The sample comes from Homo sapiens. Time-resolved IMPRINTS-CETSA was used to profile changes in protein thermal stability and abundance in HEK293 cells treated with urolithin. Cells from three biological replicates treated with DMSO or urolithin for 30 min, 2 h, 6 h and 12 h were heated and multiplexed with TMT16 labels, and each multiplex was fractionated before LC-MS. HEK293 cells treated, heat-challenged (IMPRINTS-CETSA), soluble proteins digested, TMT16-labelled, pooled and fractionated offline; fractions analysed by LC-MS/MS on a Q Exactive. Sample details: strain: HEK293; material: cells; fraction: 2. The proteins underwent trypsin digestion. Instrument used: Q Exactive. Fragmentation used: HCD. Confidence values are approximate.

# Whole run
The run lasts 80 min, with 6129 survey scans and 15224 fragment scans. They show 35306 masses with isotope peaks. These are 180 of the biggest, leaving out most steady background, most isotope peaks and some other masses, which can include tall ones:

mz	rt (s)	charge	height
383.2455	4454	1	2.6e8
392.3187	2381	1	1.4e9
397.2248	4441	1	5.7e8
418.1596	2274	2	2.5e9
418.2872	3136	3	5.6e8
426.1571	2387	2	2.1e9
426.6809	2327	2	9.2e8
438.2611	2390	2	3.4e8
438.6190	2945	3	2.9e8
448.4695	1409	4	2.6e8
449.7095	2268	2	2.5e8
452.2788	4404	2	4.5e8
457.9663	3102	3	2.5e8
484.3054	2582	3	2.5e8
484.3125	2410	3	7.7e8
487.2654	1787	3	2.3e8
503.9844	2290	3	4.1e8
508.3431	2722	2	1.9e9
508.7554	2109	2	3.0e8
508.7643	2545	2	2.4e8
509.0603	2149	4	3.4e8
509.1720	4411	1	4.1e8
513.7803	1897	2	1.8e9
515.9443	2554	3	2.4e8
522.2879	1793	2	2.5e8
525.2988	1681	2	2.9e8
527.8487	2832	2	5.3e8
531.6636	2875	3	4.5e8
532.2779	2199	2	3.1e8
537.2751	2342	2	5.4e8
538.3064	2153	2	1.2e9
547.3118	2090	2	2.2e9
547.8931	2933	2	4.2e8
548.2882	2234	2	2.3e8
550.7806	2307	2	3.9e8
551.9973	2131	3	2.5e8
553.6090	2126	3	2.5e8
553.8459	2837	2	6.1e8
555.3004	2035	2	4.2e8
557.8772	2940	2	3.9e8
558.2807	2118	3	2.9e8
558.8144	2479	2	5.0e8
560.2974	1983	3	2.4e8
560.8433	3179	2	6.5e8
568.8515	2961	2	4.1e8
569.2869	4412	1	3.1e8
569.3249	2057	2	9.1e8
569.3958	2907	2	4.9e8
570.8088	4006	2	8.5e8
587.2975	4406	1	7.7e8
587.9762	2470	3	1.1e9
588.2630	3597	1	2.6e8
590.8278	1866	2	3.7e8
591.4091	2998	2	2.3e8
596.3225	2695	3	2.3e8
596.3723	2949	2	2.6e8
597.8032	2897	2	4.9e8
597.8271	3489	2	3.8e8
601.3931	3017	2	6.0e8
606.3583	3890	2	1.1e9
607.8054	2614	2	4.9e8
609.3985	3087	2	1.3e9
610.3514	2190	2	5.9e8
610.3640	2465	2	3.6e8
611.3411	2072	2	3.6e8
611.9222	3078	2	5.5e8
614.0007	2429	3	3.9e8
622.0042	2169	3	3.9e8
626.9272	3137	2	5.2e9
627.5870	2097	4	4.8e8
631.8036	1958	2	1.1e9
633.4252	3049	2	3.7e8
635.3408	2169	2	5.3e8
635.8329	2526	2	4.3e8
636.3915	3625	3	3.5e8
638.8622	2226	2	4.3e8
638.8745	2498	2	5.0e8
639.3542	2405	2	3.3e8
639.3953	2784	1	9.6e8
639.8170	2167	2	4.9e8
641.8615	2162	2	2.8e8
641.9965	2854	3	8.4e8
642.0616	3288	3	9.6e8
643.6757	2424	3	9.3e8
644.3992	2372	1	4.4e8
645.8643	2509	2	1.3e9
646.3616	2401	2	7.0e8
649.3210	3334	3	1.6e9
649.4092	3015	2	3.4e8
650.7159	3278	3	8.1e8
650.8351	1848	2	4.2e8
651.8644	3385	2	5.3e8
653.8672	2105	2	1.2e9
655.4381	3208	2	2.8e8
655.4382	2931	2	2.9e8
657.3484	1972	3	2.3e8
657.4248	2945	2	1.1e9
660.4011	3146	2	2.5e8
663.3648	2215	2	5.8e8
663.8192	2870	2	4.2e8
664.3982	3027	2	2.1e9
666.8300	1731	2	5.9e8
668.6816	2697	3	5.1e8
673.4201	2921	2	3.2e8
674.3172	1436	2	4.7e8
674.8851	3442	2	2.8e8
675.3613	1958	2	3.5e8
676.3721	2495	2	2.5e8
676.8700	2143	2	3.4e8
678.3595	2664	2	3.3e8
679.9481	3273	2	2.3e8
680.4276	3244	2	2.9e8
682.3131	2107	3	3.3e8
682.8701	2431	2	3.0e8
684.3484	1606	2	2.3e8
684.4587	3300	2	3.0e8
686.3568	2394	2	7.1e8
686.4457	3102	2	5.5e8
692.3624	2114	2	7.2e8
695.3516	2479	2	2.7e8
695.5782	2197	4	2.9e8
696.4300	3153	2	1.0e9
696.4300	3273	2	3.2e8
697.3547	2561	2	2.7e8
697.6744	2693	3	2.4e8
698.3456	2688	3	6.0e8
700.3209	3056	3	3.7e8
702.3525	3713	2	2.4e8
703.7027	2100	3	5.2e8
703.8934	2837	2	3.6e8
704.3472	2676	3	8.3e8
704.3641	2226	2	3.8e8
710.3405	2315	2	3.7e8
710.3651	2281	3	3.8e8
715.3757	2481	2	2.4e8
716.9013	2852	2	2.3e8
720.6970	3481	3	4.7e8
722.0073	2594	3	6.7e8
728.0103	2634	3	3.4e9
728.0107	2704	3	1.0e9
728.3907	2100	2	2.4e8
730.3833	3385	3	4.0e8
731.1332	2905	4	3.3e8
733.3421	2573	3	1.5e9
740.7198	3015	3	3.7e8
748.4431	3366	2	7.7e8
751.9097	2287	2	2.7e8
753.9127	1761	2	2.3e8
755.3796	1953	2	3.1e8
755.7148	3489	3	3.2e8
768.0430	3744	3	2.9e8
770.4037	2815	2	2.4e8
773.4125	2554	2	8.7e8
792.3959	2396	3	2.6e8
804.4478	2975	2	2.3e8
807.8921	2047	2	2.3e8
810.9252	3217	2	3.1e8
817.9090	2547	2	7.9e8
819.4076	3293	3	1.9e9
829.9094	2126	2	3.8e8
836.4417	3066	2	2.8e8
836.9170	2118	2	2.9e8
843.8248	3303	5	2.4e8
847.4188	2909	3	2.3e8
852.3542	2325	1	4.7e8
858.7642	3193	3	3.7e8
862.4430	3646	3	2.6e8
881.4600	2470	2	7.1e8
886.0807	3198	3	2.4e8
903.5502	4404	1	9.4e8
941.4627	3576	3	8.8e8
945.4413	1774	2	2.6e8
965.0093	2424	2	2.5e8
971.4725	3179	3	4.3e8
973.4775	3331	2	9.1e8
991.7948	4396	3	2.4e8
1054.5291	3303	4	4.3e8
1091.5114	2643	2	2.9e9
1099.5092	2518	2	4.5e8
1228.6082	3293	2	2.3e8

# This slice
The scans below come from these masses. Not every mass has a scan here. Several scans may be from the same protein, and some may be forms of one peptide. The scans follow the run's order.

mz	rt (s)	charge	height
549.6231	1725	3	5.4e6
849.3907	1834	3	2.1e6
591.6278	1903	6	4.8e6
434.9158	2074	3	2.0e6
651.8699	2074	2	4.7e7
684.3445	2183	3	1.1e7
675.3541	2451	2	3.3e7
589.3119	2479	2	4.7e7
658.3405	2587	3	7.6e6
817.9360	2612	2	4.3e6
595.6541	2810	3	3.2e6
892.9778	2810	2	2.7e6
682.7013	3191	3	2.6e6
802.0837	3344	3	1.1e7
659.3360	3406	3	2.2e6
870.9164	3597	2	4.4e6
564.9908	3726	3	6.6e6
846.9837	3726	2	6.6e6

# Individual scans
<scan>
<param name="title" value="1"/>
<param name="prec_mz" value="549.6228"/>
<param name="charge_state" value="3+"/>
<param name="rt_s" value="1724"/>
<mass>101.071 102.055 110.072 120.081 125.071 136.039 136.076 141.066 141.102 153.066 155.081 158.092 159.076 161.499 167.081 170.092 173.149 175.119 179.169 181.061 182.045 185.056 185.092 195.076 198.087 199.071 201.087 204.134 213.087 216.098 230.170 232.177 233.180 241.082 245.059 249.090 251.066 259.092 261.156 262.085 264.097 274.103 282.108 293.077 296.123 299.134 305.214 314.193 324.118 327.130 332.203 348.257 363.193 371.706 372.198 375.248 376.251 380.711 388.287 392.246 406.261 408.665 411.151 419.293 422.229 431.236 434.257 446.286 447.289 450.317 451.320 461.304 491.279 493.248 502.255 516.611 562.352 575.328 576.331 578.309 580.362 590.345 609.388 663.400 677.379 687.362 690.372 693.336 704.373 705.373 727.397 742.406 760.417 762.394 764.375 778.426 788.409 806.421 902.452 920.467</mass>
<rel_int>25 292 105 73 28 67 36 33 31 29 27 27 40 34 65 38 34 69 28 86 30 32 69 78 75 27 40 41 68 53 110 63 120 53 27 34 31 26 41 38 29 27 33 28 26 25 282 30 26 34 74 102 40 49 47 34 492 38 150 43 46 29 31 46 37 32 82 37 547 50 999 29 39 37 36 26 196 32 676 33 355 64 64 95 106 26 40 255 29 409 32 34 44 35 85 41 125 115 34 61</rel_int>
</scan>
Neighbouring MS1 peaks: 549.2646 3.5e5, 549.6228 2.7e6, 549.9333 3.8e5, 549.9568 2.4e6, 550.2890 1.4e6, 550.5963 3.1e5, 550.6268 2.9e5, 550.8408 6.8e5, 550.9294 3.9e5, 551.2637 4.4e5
First choice: (+304.21)-AAEETNM(+15.99)EK(+304.21), almost certain
Source protein: LIM domain and actin-binding protein 1 (LIMA1, Q9UHB6)
Fragment annotation:
- 451.32: y1
- 576.33: b3
- 447.29: b2
- 376.25: b1
- 705.37: b4
- 580.36: y2
- 102.06: immonium E
- 305.21: cleaved tag
- 562.35: y2-18
- 788.41: b5-18
- 806.42: b5
- 677.38: a4
- 348.26: a1
- 663.40: y3-64
- 198.09: int. TN-18
- 920.47: b6
- 216.10: int. TN
- 241.08: int. EE-18
- 419.29: a2
- 778.43: a5
- 201.09: int. AE
- 262.09: int. NM(+15.99)
- 902.45: b6-18
- 727.40: y3
- 259.09: int. EE
- 687.36: b4-18

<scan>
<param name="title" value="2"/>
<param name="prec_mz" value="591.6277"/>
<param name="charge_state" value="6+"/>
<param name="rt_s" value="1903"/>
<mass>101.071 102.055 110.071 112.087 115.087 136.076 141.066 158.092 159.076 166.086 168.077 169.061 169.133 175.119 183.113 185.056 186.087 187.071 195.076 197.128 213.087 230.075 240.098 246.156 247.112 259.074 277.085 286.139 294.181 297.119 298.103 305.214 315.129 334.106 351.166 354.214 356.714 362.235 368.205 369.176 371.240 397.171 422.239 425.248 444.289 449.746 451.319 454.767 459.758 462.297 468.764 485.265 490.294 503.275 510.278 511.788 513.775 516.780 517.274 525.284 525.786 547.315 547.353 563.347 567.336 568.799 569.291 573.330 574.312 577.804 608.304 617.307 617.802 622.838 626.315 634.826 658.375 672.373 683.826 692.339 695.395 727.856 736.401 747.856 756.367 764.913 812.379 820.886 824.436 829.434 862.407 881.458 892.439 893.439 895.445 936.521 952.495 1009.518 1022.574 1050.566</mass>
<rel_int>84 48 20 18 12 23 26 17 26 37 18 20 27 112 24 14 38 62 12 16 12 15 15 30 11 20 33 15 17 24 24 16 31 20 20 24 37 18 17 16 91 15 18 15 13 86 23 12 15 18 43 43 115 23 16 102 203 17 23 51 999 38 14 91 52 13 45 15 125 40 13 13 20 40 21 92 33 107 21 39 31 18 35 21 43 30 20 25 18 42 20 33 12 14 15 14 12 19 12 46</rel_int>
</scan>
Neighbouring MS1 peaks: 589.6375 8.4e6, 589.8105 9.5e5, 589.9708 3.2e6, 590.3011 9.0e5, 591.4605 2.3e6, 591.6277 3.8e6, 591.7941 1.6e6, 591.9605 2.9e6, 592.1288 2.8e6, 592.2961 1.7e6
First choice: (+304.21)-RPQYSNPPVQGEVM(+15.99)EGADNQGAGEQGRPVR selected as M+1, almost certain
Source protein: Y-box-binding protein 1 (YBX1, P67809)
Fragment annotation:
- 525.79: b6(2+)
- 513.78: y10(2+)
- 574.31: b7(2+)
- 175.12: y1
- 672.37: b9(2+)
- 634.83: y12(2+)
- 371.24: y3
- 449.75: y8(2+)
- 101.07: immonium Q
- 187.07: int. GE
- 567.34: y5-17
- 102.06: immonium E
- 1050.57: b6
- 569.29: y11-17(2+)
- 468.76: b5(2+)
- 756.37: y15(2+)
- 485.27: y9(2+)
- 829.43: b12(2+)
- 577.80: y11(2+)
- 622.84: b8(2+)
- 692.34: y13(2+)
- 186.09: int. QG
- 356.71: y6(2+)
- 736.40: b10(2+)
- 277.09: int. M(+15.99)E
- 881.46: y8-17
- 695.40: y6-17
- 315.13: int. QGE
- 764.91: b11(2+)
- 169.13: int. PV-28
- 159.08: int. GE-28
- 820.89: y16(2+)
- 297.12: int. QGE-18
- 354.21: y3-17
- 136.08: immonium Y
- 517.27: b6-17(2+)
- 747.86: y15-17(2+)
- 683.83: y13-17(2+)
- 626.32: y12-17(2+)
- 812.38: y16-17(2+)
- 334.11: int. M(+15.99)EG
- 259.07: int. M(+15.99)E-18
- 169.06: int. GE-18
- 1009.52: y10-17
- 422.24: int. PPVQ
- 824.44: y7-17
- 727.86: y14(2+)
- 112.09: immonium R-17
- 294.18: int. PPV
- 516.78: b6-18(2+)
- 158.09: y1-17
- 197.13: int. PV
- 305.21: cleaved tag
- 230.08: int. DN
- 286.14: int. GEV
- 459.76: b5-18(2+)
- 425.25: b4(2+)
- 936.52: b5
- 568.80: y11-18(2+)
- 608.30: int. PPVQGE
- 952.50: b14(2+)
- 1022.57: a6
- 247.11: int. VM(+15.99)

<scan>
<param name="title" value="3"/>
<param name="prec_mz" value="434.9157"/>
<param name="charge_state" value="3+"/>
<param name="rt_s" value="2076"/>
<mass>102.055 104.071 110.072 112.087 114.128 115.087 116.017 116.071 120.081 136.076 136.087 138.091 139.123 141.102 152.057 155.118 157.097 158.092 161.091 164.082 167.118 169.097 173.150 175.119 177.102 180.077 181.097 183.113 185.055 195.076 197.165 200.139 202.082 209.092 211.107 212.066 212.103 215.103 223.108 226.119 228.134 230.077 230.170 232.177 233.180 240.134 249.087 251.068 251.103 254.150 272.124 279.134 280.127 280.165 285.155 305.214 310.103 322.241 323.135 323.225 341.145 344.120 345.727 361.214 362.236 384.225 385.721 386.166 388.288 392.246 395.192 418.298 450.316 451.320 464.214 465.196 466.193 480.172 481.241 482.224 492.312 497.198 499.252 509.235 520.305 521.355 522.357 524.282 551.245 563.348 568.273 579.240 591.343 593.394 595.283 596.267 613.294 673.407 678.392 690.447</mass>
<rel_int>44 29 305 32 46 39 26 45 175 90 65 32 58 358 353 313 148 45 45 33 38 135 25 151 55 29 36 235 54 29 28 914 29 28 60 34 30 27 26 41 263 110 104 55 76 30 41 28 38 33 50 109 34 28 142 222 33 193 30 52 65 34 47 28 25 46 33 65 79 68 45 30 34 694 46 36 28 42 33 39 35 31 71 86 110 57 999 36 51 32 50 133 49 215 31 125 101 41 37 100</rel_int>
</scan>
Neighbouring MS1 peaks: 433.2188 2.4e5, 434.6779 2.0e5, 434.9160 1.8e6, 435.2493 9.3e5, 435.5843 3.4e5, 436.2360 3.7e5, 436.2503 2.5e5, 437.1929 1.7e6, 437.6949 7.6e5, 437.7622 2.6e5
First choice: NIGVDNPAAK(+304.21), almost certain
Source protein: T-complex protein 1 subunit beta (CCT2, P78371)
Fragment annotation:
- 522.36: y2
- 200.14: a2
- 451.32: y1
- 228.13: b2
- 305.21: cleaved tag
- 593.39: y3
- 285.16: b3
- 596.27: b6-17
- 613.29: b6
- 690.45: y4
- 499.25: b5
- 386.17: int. GVDN
- 211.11: b2-17
- 272.12: int. GVD
- 345.73: y4(2+)
- 384.23: b4
- 482.22: b5-17
- 481.24: b5-18
- 595.28: b6-18
- 240.13: int. PAA

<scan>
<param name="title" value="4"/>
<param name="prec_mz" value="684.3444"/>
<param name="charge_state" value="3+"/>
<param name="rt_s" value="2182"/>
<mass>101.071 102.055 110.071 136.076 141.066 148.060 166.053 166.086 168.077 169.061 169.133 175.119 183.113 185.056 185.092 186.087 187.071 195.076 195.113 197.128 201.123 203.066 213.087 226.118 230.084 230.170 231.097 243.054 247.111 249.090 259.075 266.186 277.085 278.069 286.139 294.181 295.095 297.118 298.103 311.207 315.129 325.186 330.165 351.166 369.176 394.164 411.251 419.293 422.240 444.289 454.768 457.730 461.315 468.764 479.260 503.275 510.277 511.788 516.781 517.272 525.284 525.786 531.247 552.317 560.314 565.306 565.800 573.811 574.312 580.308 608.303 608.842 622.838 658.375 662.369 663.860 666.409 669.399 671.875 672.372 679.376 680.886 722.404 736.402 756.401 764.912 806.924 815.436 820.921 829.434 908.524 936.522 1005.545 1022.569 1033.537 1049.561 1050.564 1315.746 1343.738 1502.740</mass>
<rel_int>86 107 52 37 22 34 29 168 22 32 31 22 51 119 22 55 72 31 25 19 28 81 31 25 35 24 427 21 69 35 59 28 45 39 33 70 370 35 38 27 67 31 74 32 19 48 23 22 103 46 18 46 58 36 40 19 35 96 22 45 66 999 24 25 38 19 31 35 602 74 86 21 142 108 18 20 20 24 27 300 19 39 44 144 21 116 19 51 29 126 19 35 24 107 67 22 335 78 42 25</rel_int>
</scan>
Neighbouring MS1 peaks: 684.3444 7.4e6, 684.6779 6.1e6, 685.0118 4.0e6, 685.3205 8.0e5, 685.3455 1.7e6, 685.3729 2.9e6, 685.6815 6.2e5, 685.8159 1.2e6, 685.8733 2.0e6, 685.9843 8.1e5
First choice: (+304.21)-RPQYSNPPVQGEVM(+15.99)E, almost certain
Source protein: Y-box-binding protein 1 (YBX1, P67809)
Fragment annotation:
- 525.79: b6(2+)
- 574.31: b7(2+)
- 231.10: y2-64
- 295.10: y2
- 1050.56: b6
- 672.37: b9(2+)
- 736.40: b10(2+)
- 622.84: b8(2+)
- 829.43: b12(2+)
- 764.91: b11(2+)
- 102.06: immonium E
- 1022.57: a6
- 422.24: int. PPVQ
- 608.30: int. PPVQGE
- 101.07: immonium Q
- 1315.75: a9
- 330.17: y3-64
- 187.07: int. GE
- 294.18: int. PPV
- 247.11: int. VM(+15.99)
- 1033.54: b6-17
- 315.13: int. QGE
- 461.32: b1
- 186.09: int. QG
- 394.16: y3
- 277.09: y2-18
- 517.27: b6-17(2+)
- 1343.74: b9
- 479.26: int. PPVQG
- 136.08: immonium Y
- 468.76: b5(2+)
- 297.12: int. QGE-18
- 936.52: b5
- 148.06: y1
- 286.14: int. GEV
- 169.06: int. GE-18
- 565.80: b7-17(2+)
- 325.19: int. PVQ
- 169.13: int. PV-28
- 820.92: b12-17(2+)
- 195.11: int. PP
- 226.12: int. PQ
- 669.40: b3-17
- 516.78: b6-18(2+)
- 756.40: b11-17(2+)
- 663.86: b9-17(2+)
- 565.31: b7-18(2+)
- 197.13: int. PV
- 908.52: a5

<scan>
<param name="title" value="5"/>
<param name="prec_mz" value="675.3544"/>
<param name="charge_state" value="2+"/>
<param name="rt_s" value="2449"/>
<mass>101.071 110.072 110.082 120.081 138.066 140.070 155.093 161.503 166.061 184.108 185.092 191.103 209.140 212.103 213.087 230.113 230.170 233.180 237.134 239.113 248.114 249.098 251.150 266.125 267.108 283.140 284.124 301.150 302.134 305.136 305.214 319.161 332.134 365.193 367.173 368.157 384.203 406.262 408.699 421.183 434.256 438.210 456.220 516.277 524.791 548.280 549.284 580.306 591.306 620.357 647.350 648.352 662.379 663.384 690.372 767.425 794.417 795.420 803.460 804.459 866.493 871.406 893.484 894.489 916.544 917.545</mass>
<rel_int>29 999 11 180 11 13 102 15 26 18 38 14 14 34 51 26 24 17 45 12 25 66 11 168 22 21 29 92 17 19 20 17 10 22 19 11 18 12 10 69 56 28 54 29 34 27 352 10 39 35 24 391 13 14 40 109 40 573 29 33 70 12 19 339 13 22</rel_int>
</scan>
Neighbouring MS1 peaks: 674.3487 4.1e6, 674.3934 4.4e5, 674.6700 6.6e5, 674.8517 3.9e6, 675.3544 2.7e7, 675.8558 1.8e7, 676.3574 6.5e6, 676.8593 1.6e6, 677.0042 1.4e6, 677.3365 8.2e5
First choice: (+304.21)-EDVFVHQTA, almost certain
Source protein: Y-box-binding protein 1 (YBX1, P67809) (or a close relative)
Fragment annotation:
- 110.07: immonium H
- 795.42: b4
- 648.35: b3
- 549.28: b2
- 894.49: b5
- 120.08: immonium F
- 266.13: int. HQ
- 767.43: a4
- 301.15: y3-18
- 866.49: a5
- 434.26: b1
- 456.22: y4
- 237.13: int. VH
- 620.36: a3
- 212.10: int. QT-18
- 101.07: immonium Q
- 516.28: b6(2+)
- 438.21: y4-18
- 230.11: int. QT
- 365.19: int. VHQ
- 305.21: cleaved tag
- 367.17: int. HQT
- 384.20: int. FVH
- 302.13: y3-17
- 319.16: y3
- 209.14: int. VH-28
- 191.10: y2
- 406.26: a1
- 580.31: b7(2+)

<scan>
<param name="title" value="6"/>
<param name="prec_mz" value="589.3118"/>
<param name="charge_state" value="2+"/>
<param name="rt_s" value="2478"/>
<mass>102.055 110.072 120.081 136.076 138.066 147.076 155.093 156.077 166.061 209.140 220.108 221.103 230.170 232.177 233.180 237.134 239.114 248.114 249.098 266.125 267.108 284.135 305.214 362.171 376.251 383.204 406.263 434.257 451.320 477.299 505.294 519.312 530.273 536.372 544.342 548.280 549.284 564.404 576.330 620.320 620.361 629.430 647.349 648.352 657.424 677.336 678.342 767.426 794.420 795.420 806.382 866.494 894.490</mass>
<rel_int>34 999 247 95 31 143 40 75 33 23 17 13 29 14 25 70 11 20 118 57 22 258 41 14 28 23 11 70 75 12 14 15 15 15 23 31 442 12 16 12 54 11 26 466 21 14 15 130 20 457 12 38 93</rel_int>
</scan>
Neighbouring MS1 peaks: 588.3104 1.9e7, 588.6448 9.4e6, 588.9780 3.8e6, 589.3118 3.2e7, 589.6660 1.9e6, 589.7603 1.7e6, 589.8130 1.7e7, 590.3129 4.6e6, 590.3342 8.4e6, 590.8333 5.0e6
Against scan 5, this peptide measures about 172.09 Da lighter. Shared peaks include scan 5's b1, b2, b3, b4 and b5. Moved by the same mass: that scan's y3 to 147.08 (y1 here), y4 to 284.14 (y2 here).
First choice: (+304.21)-EDVFVHQ, almost certain
Source protein: Y-box-binding protein 1 (YBX1, P67809) (or a close relative)
Fragment annotation:
- 110.07: immonium H
- 648.35: b3
- 795.42: b4
- 549.28: b2
- 284.14: y2
- 120.08: immonium F
- 147.08: y1
- 767.43: a4
- 894.49: b5
- 434.26: b1
- 237.13: int. VH
- 266.13: y2-18
- 620.36: a3
- 305.21: cleaved tag
- 866.49: a5
- 102.06: immonium E
- 383.20: y3
- 209.14: int. VH-28
- 267.11: y2-17
- 530.27: y4
- 362.17: int. DVF
- 406.26: a1

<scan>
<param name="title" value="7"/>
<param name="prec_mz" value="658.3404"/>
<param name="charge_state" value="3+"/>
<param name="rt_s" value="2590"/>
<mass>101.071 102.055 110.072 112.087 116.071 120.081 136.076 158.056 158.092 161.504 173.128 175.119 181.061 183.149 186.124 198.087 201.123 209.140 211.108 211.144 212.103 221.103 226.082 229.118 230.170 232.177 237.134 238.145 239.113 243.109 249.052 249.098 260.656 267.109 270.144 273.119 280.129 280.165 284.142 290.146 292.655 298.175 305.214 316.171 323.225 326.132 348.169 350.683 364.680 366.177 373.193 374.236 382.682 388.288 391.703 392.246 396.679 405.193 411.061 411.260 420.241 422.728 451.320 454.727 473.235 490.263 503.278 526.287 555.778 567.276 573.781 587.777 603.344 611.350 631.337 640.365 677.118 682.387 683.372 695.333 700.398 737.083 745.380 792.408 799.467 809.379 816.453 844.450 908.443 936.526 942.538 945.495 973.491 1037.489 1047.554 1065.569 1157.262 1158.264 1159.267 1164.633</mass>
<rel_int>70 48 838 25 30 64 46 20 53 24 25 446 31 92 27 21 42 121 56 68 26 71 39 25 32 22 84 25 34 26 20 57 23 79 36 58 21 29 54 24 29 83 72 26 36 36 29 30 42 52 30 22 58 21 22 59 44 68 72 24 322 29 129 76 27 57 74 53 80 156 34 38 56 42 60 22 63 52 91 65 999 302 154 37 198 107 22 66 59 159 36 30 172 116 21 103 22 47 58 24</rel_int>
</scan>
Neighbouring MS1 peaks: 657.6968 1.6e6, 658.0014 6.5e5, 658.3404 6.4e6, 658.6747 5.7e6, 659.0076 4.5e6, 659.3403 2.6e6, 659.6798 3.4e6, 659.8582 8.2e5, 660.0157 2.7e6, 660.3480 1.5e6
First choice: (+304.21)-N(+0.98)M(+15.99)QNVEHVPLSLDR, almost certain
Source protein: Proteasome subunit beta type-1 (PSMB1, P20618)
Fragment annotation:
- 700.40: y6
- 110.07: immonium H
- 175.12: y1
- 420.24: b1
- 799.47: y7
- 973.49: b6-64
- 936.53: y8
- 567.28: b2
- 745.38: b4-64
- 209.14: int. HV-28
- 1037.49: b6
- 809.38: b4
- 1065.57: y9
- 183.15: int. PL-28
- 683.37: y6-17
- 237.13: int. HV
- 298.18: int. PLS
- 267.11: int. EH
- 503.28: b2-64
- 305.21: cleaved tag
- 101.07: immonium Q
- 211.14: int. PL
- 844.45: b5-64
- 695.33: b3
- 631.34: b3-64
- 392.25: a1
- 908.44: b5
- 273.12: y2-17
- 490.26: y4
- 249.10: int. EH-18
- 603.34: y5
- 211.11: int. VE-18
- 526.29: int. PLSLD
- 158.09: y1-17
- 682.39: y6-18
- 366.18: int. VEH
- 102.06: immonium E
- 201.12: int. LS
- 587.78: b7(2+)
- 239.11: int. EH-28
- 280.17: int. PLS-18
- 348.17: int. VEH-18
- 473.24: y4-17
- 243.11: int. QN
- 173.13: int. LS-28
- 112.09: immonium R-17
- 229.12: int. VE
- 290.15: y2
- 411.26: int. PLSL
- 1164.63: y10
- 1047.55: y9-18

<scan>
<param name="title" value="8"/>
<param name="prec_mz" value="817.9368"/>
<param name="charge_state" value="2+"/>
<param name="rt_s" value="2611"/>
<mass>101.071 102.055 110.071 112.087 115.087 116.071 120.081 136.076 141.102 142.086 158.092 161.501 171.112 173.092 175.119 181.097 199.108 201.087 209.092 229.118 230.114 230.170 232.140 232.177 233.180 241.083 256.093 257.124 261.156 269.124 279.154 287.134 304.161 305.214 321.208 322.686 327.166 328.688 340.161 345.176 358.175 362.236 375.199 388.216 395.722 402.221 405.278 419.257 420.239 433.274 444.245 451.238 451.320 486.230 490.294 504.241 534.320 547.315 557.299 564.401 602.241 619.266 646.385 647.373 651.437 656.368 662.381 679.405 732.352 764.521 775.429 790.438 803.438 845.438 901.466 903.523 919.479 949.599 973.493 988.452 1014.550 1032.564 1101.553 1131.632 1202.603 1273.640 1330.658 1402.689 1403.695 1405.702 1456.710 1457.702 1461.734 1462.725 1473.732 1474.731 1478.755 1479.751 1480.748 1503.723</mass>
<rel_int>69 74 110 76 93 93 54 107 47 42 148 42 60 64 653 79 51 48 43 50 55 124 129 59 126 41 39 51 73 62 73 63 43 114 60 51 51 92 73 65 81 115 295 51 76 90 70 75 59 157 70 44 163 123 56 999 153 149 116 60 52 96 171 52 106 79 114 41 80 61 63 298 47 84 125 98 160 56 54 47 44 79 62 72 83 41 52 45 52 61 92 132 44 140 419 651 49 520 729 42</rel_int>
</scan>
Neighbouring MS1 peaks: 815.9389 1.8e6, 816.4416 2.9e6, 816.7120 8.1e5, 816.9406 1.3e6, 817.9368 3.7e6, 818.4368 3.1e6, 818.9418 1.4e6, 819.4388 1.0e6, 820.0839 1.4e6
First choice: (+304.21)-GATQQILDEAER, almost certain
Source protein: T-complex protein 1 subunit beta (CCT2, P78371)
Fragment annotation:
- 504.24: y4
- 175.12: y1
- 790.44: b5
- 375.20: y3
- 433.27: b2
- 534.32: b3
- 158.09: y1-17
- 486.23: y4-18
- 362.24: b1
- 662.38: b4
- 305.21: cleaved tag
- 903.52: b6
- 619.27: y5
- 845.44: y7
- 1202.60: y10
- 358.18: y3-17
- 732.35: y6
- 112.09: immonium R-17
- 102.06: immonium E
- 1131.63: b8
- 405.28: a2
- 101.07: immonium Q
- 287.13: y2-17
- 1101.55: y9
- 973.49: y8
- 602.24: y5-17
- 304.16: y2
- 1273.64: y11

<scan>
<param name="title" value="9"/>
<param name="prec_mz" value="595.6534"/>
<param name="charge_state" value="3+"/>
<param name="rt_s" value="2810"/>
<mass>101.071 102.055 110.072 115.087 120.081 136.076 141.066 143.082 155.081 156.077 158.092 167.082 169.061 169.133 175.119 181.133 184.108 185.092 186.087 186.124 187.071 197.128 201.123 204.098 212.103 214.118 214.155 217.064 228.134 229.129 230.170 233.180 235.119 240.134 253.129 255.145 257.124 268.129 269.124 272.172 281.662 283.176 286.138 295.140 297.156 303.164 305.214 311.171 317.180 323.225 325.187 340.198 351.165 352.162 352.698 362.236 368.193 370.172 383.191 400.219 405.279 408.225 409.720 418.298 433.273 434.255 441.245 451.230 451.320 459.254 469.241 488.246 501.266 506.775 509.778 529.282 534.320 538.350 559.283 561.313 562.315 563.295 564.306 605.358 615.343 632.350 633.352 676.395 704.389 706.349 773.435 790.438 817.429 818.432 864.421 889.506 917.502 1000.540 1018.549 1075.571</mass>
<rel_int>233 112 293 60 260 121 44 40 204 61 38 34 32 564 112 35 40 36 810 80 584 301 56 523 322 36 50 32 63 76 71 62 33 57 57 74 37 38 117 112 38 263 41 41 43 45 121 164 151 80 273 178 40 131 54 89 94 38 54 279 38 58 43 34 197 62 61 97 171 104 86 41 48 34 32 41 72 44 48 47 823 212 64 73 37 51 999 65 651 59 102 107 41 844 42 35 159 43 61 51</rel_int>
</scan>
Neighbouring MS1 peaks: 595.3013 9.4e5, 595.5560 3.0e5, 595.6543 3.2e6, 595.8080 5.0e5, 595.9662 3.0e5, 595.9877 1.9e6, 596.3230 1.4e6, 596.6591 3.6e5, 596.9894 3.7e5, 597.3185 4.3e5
First choice: (+304.21)-GAEAANVTGPGGVPVQG, almost certain
Source protein: Y-box-binding protein 1 (YBX1, P67809)
Fragment annotation:
- 633.35: b4
- 818.43: b6
- 562.32: b3
- 186.09: y2-18
- 704.39: b5
- 187.07: y2-17
- 204.10: y2
- 212.10: int. GPG
- 400.22: y4
- 325.19: int. PVQ
- 101.07: immonium Q
- 433.27: b2
- 311.17: int. PGGV
- 917.50: b7
- 305.21: cleaved tag
- 269.12: int. GPGG
- 102.06: immonium E
- 790.44: a6
- 362.24: b1
- 605.36: a4
- 534.32: a3
- 676.40: a5
- 1018.55: b8
- 408.23: int. PGGVP
- 383.19: y4-17
- 1075.57: b9
- 303.16: y3
- 1000.54: b8-18
- 286.14: y3-17
- 405.28: a2
- 257.12: int. AAN
- 615.34: b4-18
- 214.12: int. GGV
- 889.51: a7

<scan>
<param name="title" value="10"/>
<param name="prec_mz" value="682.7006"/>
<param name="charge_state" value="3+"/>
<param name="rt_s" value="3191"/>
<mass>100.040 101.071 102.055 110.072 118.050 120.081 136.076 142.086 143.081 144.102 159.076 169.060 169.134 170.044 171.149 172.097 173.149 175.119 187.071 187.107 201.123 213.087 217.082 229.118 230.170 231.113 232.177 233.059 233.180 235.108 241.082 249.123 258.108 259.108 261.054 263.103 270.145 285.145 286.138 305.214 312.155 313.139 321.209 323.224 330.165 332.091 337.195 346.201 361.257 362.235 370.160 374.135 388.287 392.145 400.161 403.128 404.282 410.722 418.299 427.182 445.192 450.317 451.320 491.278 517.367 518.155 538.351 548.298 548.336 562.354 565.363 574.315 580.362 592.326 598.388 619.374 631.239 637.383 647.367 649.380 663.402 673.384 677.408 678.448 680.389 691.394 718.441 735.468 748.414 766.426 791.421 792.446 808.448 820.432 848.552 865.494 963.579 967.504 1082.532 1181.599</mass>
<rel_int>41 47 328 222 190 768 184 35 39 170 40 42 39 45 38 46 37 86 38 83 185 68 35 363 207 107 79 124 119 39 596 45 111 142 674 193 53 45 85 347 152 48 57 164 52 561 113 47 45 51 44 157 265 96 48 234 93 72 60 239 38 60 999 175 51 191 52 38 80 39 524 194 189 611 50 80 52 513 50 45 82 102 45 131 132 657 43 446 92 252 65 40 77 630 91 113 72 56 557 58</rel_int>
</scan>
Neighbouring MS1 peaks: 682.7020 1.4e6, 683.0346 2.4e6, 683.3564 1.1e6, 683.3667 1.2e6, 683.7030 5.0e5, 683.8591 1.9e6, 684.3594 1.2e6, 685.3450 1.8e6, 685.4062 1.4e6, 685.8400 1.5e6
First choice: (+304.21)-GETVEFDVVEGEK(+304.21), almost certain
Source protein: Y-box-binding protein 1 (YBX1, P67809) (or a close relative)
Fragment annotation:
- 451.32: y1
- 120.08: immonium F
- 691.39: b4
- 820.43: b5
- 592.33: b3
- 1082.53: b7
- 637.38: y3
- 305.21: cleaved tag
- 102.06: immonium E
- 766.43: y4
- 574.32: b3-18
- 580.36: y2
- 491.28: b2
- 374.14: int. EFD-18
- 312.16: int. ETV-18
- 865.49: y5
- 673.38: b4-18
- 392.15: int. EFD
- 748.41: y4-18
- 286.14: int. VEG
- 663.40: a4
- 619.37: y3-18
- 1181.60: b8
- 967.50: b6
- 330.17: int. ETV
- 362.24: b1
- 792.45: a5
- 562.35: y2-18

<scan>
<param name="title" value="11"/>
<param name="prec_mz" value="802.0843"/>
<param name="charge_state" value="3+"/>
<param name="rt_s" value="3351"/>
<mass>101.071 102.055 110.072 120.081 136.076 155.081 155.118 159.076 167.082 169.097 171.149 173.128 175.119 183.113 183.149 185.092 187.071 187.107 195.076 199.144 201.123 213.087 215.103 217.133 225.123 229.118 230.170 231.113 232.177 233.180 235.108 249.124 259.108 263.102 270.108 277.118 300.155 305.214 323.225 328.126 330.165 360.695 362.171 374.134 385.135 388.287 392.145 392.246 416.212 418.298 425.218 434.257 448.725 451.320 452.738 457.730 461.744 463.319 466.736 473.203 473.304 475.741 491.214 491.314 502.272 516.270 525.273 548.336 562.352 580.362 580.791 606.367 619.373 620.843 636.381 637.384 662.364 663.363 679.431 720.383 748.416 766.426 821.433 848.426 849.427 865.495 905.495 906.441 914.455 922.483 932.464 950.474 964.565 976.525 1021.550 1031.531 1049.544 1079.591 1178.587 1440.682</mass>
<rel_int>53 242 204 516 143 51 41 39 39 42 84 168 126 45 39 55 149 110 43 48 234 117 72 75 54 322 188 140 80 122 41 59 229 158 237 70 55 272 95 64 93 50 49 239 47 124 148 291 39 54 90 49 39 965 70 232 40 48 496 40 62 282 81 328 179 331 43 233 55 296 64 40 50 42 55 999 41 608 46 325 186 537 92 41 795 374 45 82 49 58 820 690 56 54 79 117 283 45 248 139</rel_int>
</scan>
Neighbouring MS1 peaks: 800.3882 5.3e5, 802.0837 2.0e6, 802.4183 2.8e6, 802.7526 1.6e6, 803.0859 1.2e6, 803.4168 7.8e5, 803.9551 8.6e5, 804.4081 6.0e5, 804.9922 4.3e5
Compared with scan 10, the neutral mass is about 358.15 Da heavier. The peaks in common include scan 10's y1, y2, y3, y4 and y5. Shifted by that mass: scan 10's b1 to 720.38 (b5 here), b2 to 849.43 (b6 here), b3 to 950.47 (b7 here), b4 to 1049.54 (b8 here), b5 to 1178.59 (b9 here).
First choice: (+304.21)-SVGDGETVEFDVVEGEK(+304.21), almost certain
Source protein: Y-box-binding protein 1 (YBX1, P67809) (or a close relative)
Fragment annotation:
- 637.38: y3
- 451.32: y1
- 932.46: b7-18
- 849.43: b6
- 950.47: b7
- 663.36: b4
- 766.43: y4
- 120.08: immonium F
- 865.50: y5
- 491.31: b2
- 720.38: b5
- 229.12: int. VE
- 580.36: y2
- 392.25: b1
- 1049.54: b8
- 305.21: cleaved tag
- 1178.59: b9
- 102.06: immonium E
- 374.13: int. EFD-18
- 201.12: int. TV
- 548.34: b3
- 259.11: int. EF-18
- 748.42: y4-18
- 173.13: int. TV-28
- 263.10: int. FD
- 187.07: int. GE
- 392.15: int. EFD
- 1440.68: b11
- 1031.53: b8-18
- 187.11: int. DV-28
- 330.17: int. ETV
- 821.43: a6
- 171.15: int. VV-28
- 491.21: int. VEFD
- 1021.55: a8
- 215.10: int. DV
- 277.12: int. EF
- 473.30: b2-18
- 249.12: int. EF-28
- 922.48: a7
- 964.57: y6
- 562.35: y2-18
- 619.37: y3-18
- 362.17: int. FDV
- 199.14: int. VV
- 463.32: a2
- 183.11: int. TV-18
- 1079.59: y7
- 235.11: int. FD-28
- 159.08: int. GE-28

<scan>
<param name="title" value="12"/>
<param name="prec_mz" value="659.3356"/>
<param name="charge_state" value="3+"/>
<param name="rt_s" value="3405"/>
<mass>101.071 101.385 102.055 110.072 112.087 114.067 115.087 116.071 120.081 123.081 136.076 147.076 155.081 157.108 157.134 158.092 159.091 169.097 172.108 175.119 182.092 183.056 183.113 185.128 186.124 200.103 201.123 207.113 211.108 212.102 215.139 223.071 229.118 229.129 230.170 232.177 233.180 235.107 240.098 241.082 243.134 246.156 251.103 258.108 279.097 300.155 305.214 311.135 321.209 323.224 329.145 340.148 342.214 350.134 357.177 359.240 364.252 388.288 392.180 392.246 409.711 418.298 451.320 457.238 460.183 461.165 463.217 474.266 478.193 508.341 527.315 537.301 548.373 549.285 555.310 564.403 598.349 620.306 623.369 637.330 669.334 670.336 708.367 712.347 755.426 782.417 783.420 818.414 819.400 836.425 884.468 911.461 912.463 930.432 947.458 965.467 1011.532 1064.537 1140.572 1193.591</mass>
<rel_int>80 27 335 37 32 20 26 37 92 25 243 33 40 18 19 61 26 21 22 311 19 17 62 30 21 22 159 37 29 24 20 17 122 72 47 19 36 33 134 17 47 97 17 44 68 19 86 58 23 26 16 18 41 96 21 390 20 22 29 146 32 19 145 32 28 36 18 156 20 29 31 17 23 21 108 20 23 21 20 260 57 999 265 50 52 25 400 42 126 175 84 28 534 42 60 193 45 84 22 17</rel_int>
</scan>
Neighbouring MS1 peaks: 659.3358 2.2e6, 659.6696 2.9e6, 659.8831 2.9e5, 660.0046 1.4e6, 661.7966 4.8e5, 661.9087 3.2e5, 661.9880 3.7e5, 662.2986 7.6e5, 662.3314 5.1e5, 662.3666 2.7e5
First choice: (+304.21)-SYDLEVEQAYDLAR, almost certain
Source protein: Proteasome subunit beta type-5 (PSMB5, P28074)
Fragment annotation:
- 670.34: b3
- 912.46: b5
- 783.42: b4
- 359.24: y3
- 102.06: immonium E
- 175.12: y1
- 708.37: y6
- 637.33: y5
- 136.08: immonium Y
- 965.47: y8
- 836.43: y7
- 201.12: int. DL-28
- 474.27: y4
- 392.25: b1
- 240.10: int. EQ-18
- 819.40: y7-17
- 229.12: int. DL
- 555.31: b2
- 246.16: y2
- 350.13: int. AYD
- 305.21: cleaved tag
- 884.47: a5
- 1064.54: y9
- 101.07: immonium Q
- 229.13: y2-17
- 279.10: int. YD
- 158.09: y1-17
- 947.46: y8-18
- 311.14: int. EQA-18
- 755.43: a4
- 243.13: int. LE
- 1011.53: b6
- 258.11: int. EQ
- 818.41: y7-18
- 342.21: y3-17
- 207.11: int. AY-28
- 235.11: int. AY
- 409.71: y7-18(2+)
- 457.24: y4-17
- 112.09: immonium R-17
- 527.32: a2
- 185.13: int. LA
- 392.18: int. YDL
- 200.10: int. QA
- 172.11: int. QA-28
- 1140.57: b7
- 620.31: y5-17
- 357.18: int. VEQ
- 215.14: int. LE-28
- 364.25: a1
- 478.19: int. QAYD
- 300.16: int. DLA
- 157.13: int. LA-28
- 463.22: int. AYDL
- 157.11: y1-18
- 251.10: int. YD-28
- 537.30: b2-18
- 329.15: int. EQA

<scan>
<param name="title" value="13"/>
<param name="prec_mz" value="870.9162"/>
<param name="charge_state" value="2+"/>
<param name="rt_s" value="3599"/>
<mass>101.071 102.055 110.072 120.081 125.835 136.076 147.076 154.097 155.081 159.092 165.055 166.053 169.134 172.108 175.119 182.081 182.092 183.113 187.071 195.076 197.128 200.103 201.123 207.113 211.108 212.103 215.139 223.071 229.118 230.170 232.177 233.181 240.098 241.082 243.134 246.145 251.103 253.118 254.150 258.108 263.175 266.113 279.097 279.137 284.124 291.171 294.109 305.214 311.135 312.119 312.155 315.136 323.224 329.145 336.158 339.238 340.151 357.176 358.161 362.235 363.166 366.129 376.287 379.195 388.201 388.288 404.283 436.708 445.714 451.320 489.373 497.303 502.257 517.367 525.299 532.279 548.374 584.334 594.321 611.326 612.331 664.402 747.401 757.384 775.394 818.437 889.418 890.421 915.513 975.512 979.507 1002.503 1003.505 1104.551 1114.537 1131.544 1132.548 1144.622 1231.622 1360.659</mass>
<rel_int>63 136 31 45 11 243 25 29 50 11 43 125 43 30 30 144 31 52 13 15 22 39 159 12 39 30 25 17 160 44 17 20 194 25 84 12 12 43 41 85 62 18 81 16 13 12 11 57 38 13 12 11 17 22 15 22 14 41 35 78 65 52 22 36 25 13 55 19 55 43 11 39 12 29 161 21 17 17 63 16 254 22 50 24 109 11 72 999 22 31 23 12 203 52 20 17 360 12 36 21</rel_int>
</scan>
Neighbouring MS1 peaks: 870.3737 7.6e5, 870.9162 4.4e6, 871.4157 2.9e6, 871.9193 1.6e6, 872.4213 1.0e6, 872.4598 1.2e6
First choice: (+304.21)-GYSYDLEVEQAY, almost certain
Source protein: Proteasome subunit beta type-5 (PSMB5, P28074)
Fragment annotation:
- 890.42: b5
- 1132.55: b7
- 612.33: b3
- 136.08: immonium Y
- 1003.51: b6
- 240.10: int. EQ-18
- 525.30: b2
- 229.12: int. DL
- 201.12: int. DL-28
- 182.08: y1
- 102.06: immonium E
- 775.39: b4
- 258.11: int. EQ
- 243.13: int. LE
- 279.10: int. YD
- 362.24: b1
- 363.17: y3-18
- 594.32: b3-18
- 101.07: immonium Q
- 305.21: cleaved tag
- 366.13: int. SYD
- 1104.55: a7
- 747.40: a4
- 253.12: y2
- 357.18: int. VEQ
- 200.10: int. QA
- 497.30: a2
- 311.14: int. EQA-18
- 1231.62: b8
- 358.16: int. DLE
- 975.51: a6
- 172.11: int. QA-28
- 215.14: int. LE-28
- 757.38: b4-18
- 329.15: int. EQA
- 1360.66: b9
- 1114.54: b7-18
- 584.33: a3
- 340.15: int. DLE-18
- 251.10: int. YS

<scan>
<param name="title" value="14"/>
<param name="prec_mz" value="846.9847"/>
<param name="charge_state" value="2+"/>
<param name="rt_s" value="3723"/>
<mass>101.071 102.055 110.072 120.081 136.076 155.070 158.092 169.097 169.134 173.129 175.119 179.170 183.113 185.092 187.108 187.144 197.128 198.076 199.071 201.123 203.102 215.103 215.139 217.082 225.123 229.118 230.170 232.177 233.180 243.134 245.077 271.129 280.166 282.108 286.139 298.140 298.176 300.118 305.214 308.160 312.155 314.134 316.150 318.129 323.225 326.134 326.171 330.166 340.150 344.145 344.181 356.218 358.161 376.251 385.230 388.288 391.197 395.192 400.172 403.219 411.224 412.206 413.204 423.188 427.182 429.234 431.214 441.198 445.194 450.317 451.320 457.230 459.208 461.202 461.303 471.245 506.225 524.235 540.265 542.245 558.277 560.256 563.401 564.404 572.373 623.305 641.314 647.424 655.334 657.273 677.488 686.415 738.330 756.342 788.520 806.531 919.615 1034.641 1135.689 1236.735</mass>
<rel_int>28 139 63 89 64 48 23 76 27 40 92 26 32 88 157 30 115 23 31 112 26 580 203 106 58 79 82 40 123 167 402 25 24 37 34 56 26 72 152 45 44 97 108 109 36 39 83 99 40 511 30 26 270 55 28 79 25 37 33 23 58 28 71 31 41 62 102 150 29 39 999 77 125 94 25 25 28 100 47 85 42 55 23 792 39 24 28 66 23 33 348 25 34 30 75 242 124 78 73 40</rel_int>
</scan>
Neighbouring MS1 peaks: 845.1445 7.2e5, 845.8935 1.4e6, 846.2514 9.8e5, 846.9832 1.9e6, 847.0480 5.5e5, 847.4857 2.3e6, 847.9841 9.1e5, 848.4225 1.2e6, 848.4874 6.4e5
First choice: VDELTTDLEILK(+304.21), almost certain
Source protein: Dynactin subunit 1 (DCTN1, Q14203)
Fragment annotation:
- 451.32: y1
- 564.40: y2
- 215.10: b2
- 344.15: b3
- 245.08: int. DE
- 677.49: y3
- 358.16: int. DEL
- 806.53: y4
- 215.14: int. LT
- 243.13: int. EL
- 187.11: a2
- 305.21: cleaved tag
- 102.06: immonium E
- 459.21: int. DELT
- 919.62: y5
- 197.13: int. LT-18
- 201.12: int. DL-28
- 318.13: int. TTD
- 316.15: a3
- 217.08: int. TD
- 431.21: int. LTTD
- 330.17: int. TDL
- 185.09: int. TT-18
- 326.17: int. ELT-18
- 229.12: int. DL
- 1034.64: y6
- 457.23: b4
- 788.52: y4-18
- 1135.69: y7
- 300.12: int. TTD-18
- 429.23: a4
- 225.12: int. EL-18
- 540.27: b5-18
- 312.16: int. TDL-18
- 558.28: b5
- 1236.74: y8
- 340.15: int. DEL-18
- 326.13: b3-18
- 199.07: int. TD-18
- 344.18: int. ELT
- 187.14: int. LT-28
- 756.34: b7-18
- 641.31: b6-18
- 203.10: int. TT
- 356.22: int. LEI
- 471.25: int. DLEI

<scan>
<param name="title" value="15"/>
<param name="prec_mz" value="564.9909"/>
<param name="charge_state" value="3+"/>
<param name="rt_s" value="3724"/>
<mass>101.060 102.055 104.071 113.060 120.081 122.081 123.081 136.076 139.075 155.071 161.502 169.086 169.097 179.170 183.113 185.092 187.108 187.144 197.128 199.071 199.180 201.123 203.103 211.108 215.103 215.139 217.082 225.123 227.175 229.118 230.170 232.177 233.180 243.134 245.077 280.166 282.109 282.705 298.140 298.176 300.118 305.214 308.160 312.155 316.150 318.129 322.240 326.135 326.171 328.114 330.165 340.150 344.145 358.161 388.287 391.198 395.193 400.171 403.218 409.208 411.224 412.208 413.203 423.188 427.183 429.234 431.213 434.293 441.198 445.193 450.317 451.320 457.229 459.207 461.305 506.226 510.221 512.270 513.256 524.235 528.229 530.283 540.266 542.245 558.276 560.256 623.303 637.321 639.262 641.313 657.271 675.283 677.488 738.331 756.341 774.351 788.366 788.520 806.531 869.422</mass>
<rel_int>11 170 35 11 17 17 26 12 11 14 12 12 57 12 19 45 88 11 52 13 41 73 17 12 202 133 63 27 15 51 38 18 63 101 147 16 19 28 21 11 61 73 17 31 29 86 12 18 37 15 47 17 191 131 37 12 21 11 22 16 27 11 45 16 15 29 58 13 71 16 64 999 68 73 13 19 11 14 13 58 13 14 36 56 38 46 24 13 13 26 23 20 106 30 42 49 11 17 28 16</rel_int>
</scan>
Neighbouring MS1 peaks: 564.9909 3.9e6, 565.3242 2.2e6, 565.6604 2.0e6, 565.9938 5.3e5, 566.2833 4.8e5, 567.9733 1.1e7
The same neutral mass as scan 14, at another charge and at about the same time. Recurring here: scan 14's b2, b3, b4, b5, y1, y3 and y4.
First choice: VDELTTDLEILK(+304.21), almost certain
Source protein: Dynactin subunit 1 (DCTN1, Q14203)
Fragment annotation:
- 451.32: y1
- 215.10: b2
- 344.15: b3
- 102.06: immonium E
- 245.08: int. DE
- 215.14: int. LT
- 358.16: int. DEL
- 677.49: y3
- 243.13: int. EL
- 187.11: a2
- 318.13: int. TTD
- 459.21: int. DELT
- 201.12: int. DL-28
- 305.21: cleaved tag
- 457.23: b4
- 217.08: int. TD
- 300.12: int. TTD-18
- 431.21: int. LTTD
- 197.13: int. LT-18
- 229.12: int. DL
- 774.35: b7
- 330.17: int. TDL
- 185.09: int. TT-18
- 756.34: b7-18
- 199.18: int. IL-28
- 558.28: b5
- 540.27: b5-18
- 312.16: int. TDL-18
- 429.23: a4
- 316.15: a3
- 806.53: y4
- 282.71: y2(2+)
- 225.12: int. EL-18
- 641.31: b6-18
- 326.14: b3-18
- 340.15: int. DEL-18
- 203.10: int. TT
- 788.52: y4-18
- 869.42: b8-18
- 227.18: int. IL
- 530.28: a5
- 434.29: y1-17
- 199.07: int. TD-18
- 187.14: int. LT-28

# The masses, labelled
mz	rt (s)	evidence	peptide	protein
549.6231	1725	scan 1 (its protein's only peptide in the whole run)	(+304.21)-AAEETNM(+15.99)EK(+304.21)	LIMA1 (rests on one peptide)
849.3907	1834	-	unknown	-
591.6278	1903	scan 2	(+304.21)-RPQYSNPPVQGEVM(+15.99)EGADNQGAGEQGRPVR selected as M+1	YBX1
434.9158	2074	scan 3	NIGVDNPAAK(+304.21)	CCT2
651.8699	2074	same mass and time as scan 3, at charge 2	NIGVDNPAAK(+304.21)	CCT2
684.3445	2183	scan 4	(+304.21)-RPQYSNPPVQGEVM(+15.99)E	YBX1
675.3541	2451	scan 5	(+304.21)-EDVFVHQTA	YBX1 (or a close relative)
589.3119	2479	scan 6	(+304.21)-EDVFVHQ	YBX1 (or a close relative)
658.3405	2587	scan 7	(+304.21)-N(+0.98)M(+15.99)QNVEHVPLSLDR	PSMB1
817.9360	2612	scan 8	(+304.21)-GATQQILDEAER	CCT2
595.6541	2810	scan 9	(+304.21)-GAEAANVTGPGGVPVQG	YBX1
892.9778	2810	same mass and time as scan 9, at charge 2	(+304.21)-GAEAANVTGPGGVPVQG	YBX1
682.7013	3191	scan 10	(+304.21)-GETVEFDVVEGEK(+304.21)	YBX1 (or a close relative)
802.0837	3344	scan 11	(+304.21)-SVGDGETVEFDVVEGEK(+304.21)	YBX1 (or a close relative)
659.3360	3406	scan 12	(+304.21)-SYDLEVEQAYDLAR	PSMB5
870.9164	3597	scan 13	(+304.21)-GYSYDLEVEQAY	PSMB5
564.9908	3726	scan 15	VDELTTDLEILK(+304.21)	DCTN1
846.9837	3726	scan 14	VDELTTDLEILK(+304.21)	DCTN1

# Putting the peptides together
- Scans 2, 4, 5, 6, 9, 10 and 11: 7 peptides of Y-box-binding protein 1 (YBX1, P67809). These scans cover residues 82-90, 102-135 and 205-234 of its 324 residues. 4 of the peptides could also come from a close relative.
- Scans 3 and 8: 2 peptides of T-complex protein 1 subunit beta (CCT2, P78371). These scans cover residues 73-82 and 377-388 of its 535 residues.
- Scans 12 and 13: 2 peptides of Proteasome subunit beta type-5 (PSMB5, P28074). These scans cover residues 201-216 of its 263 residues.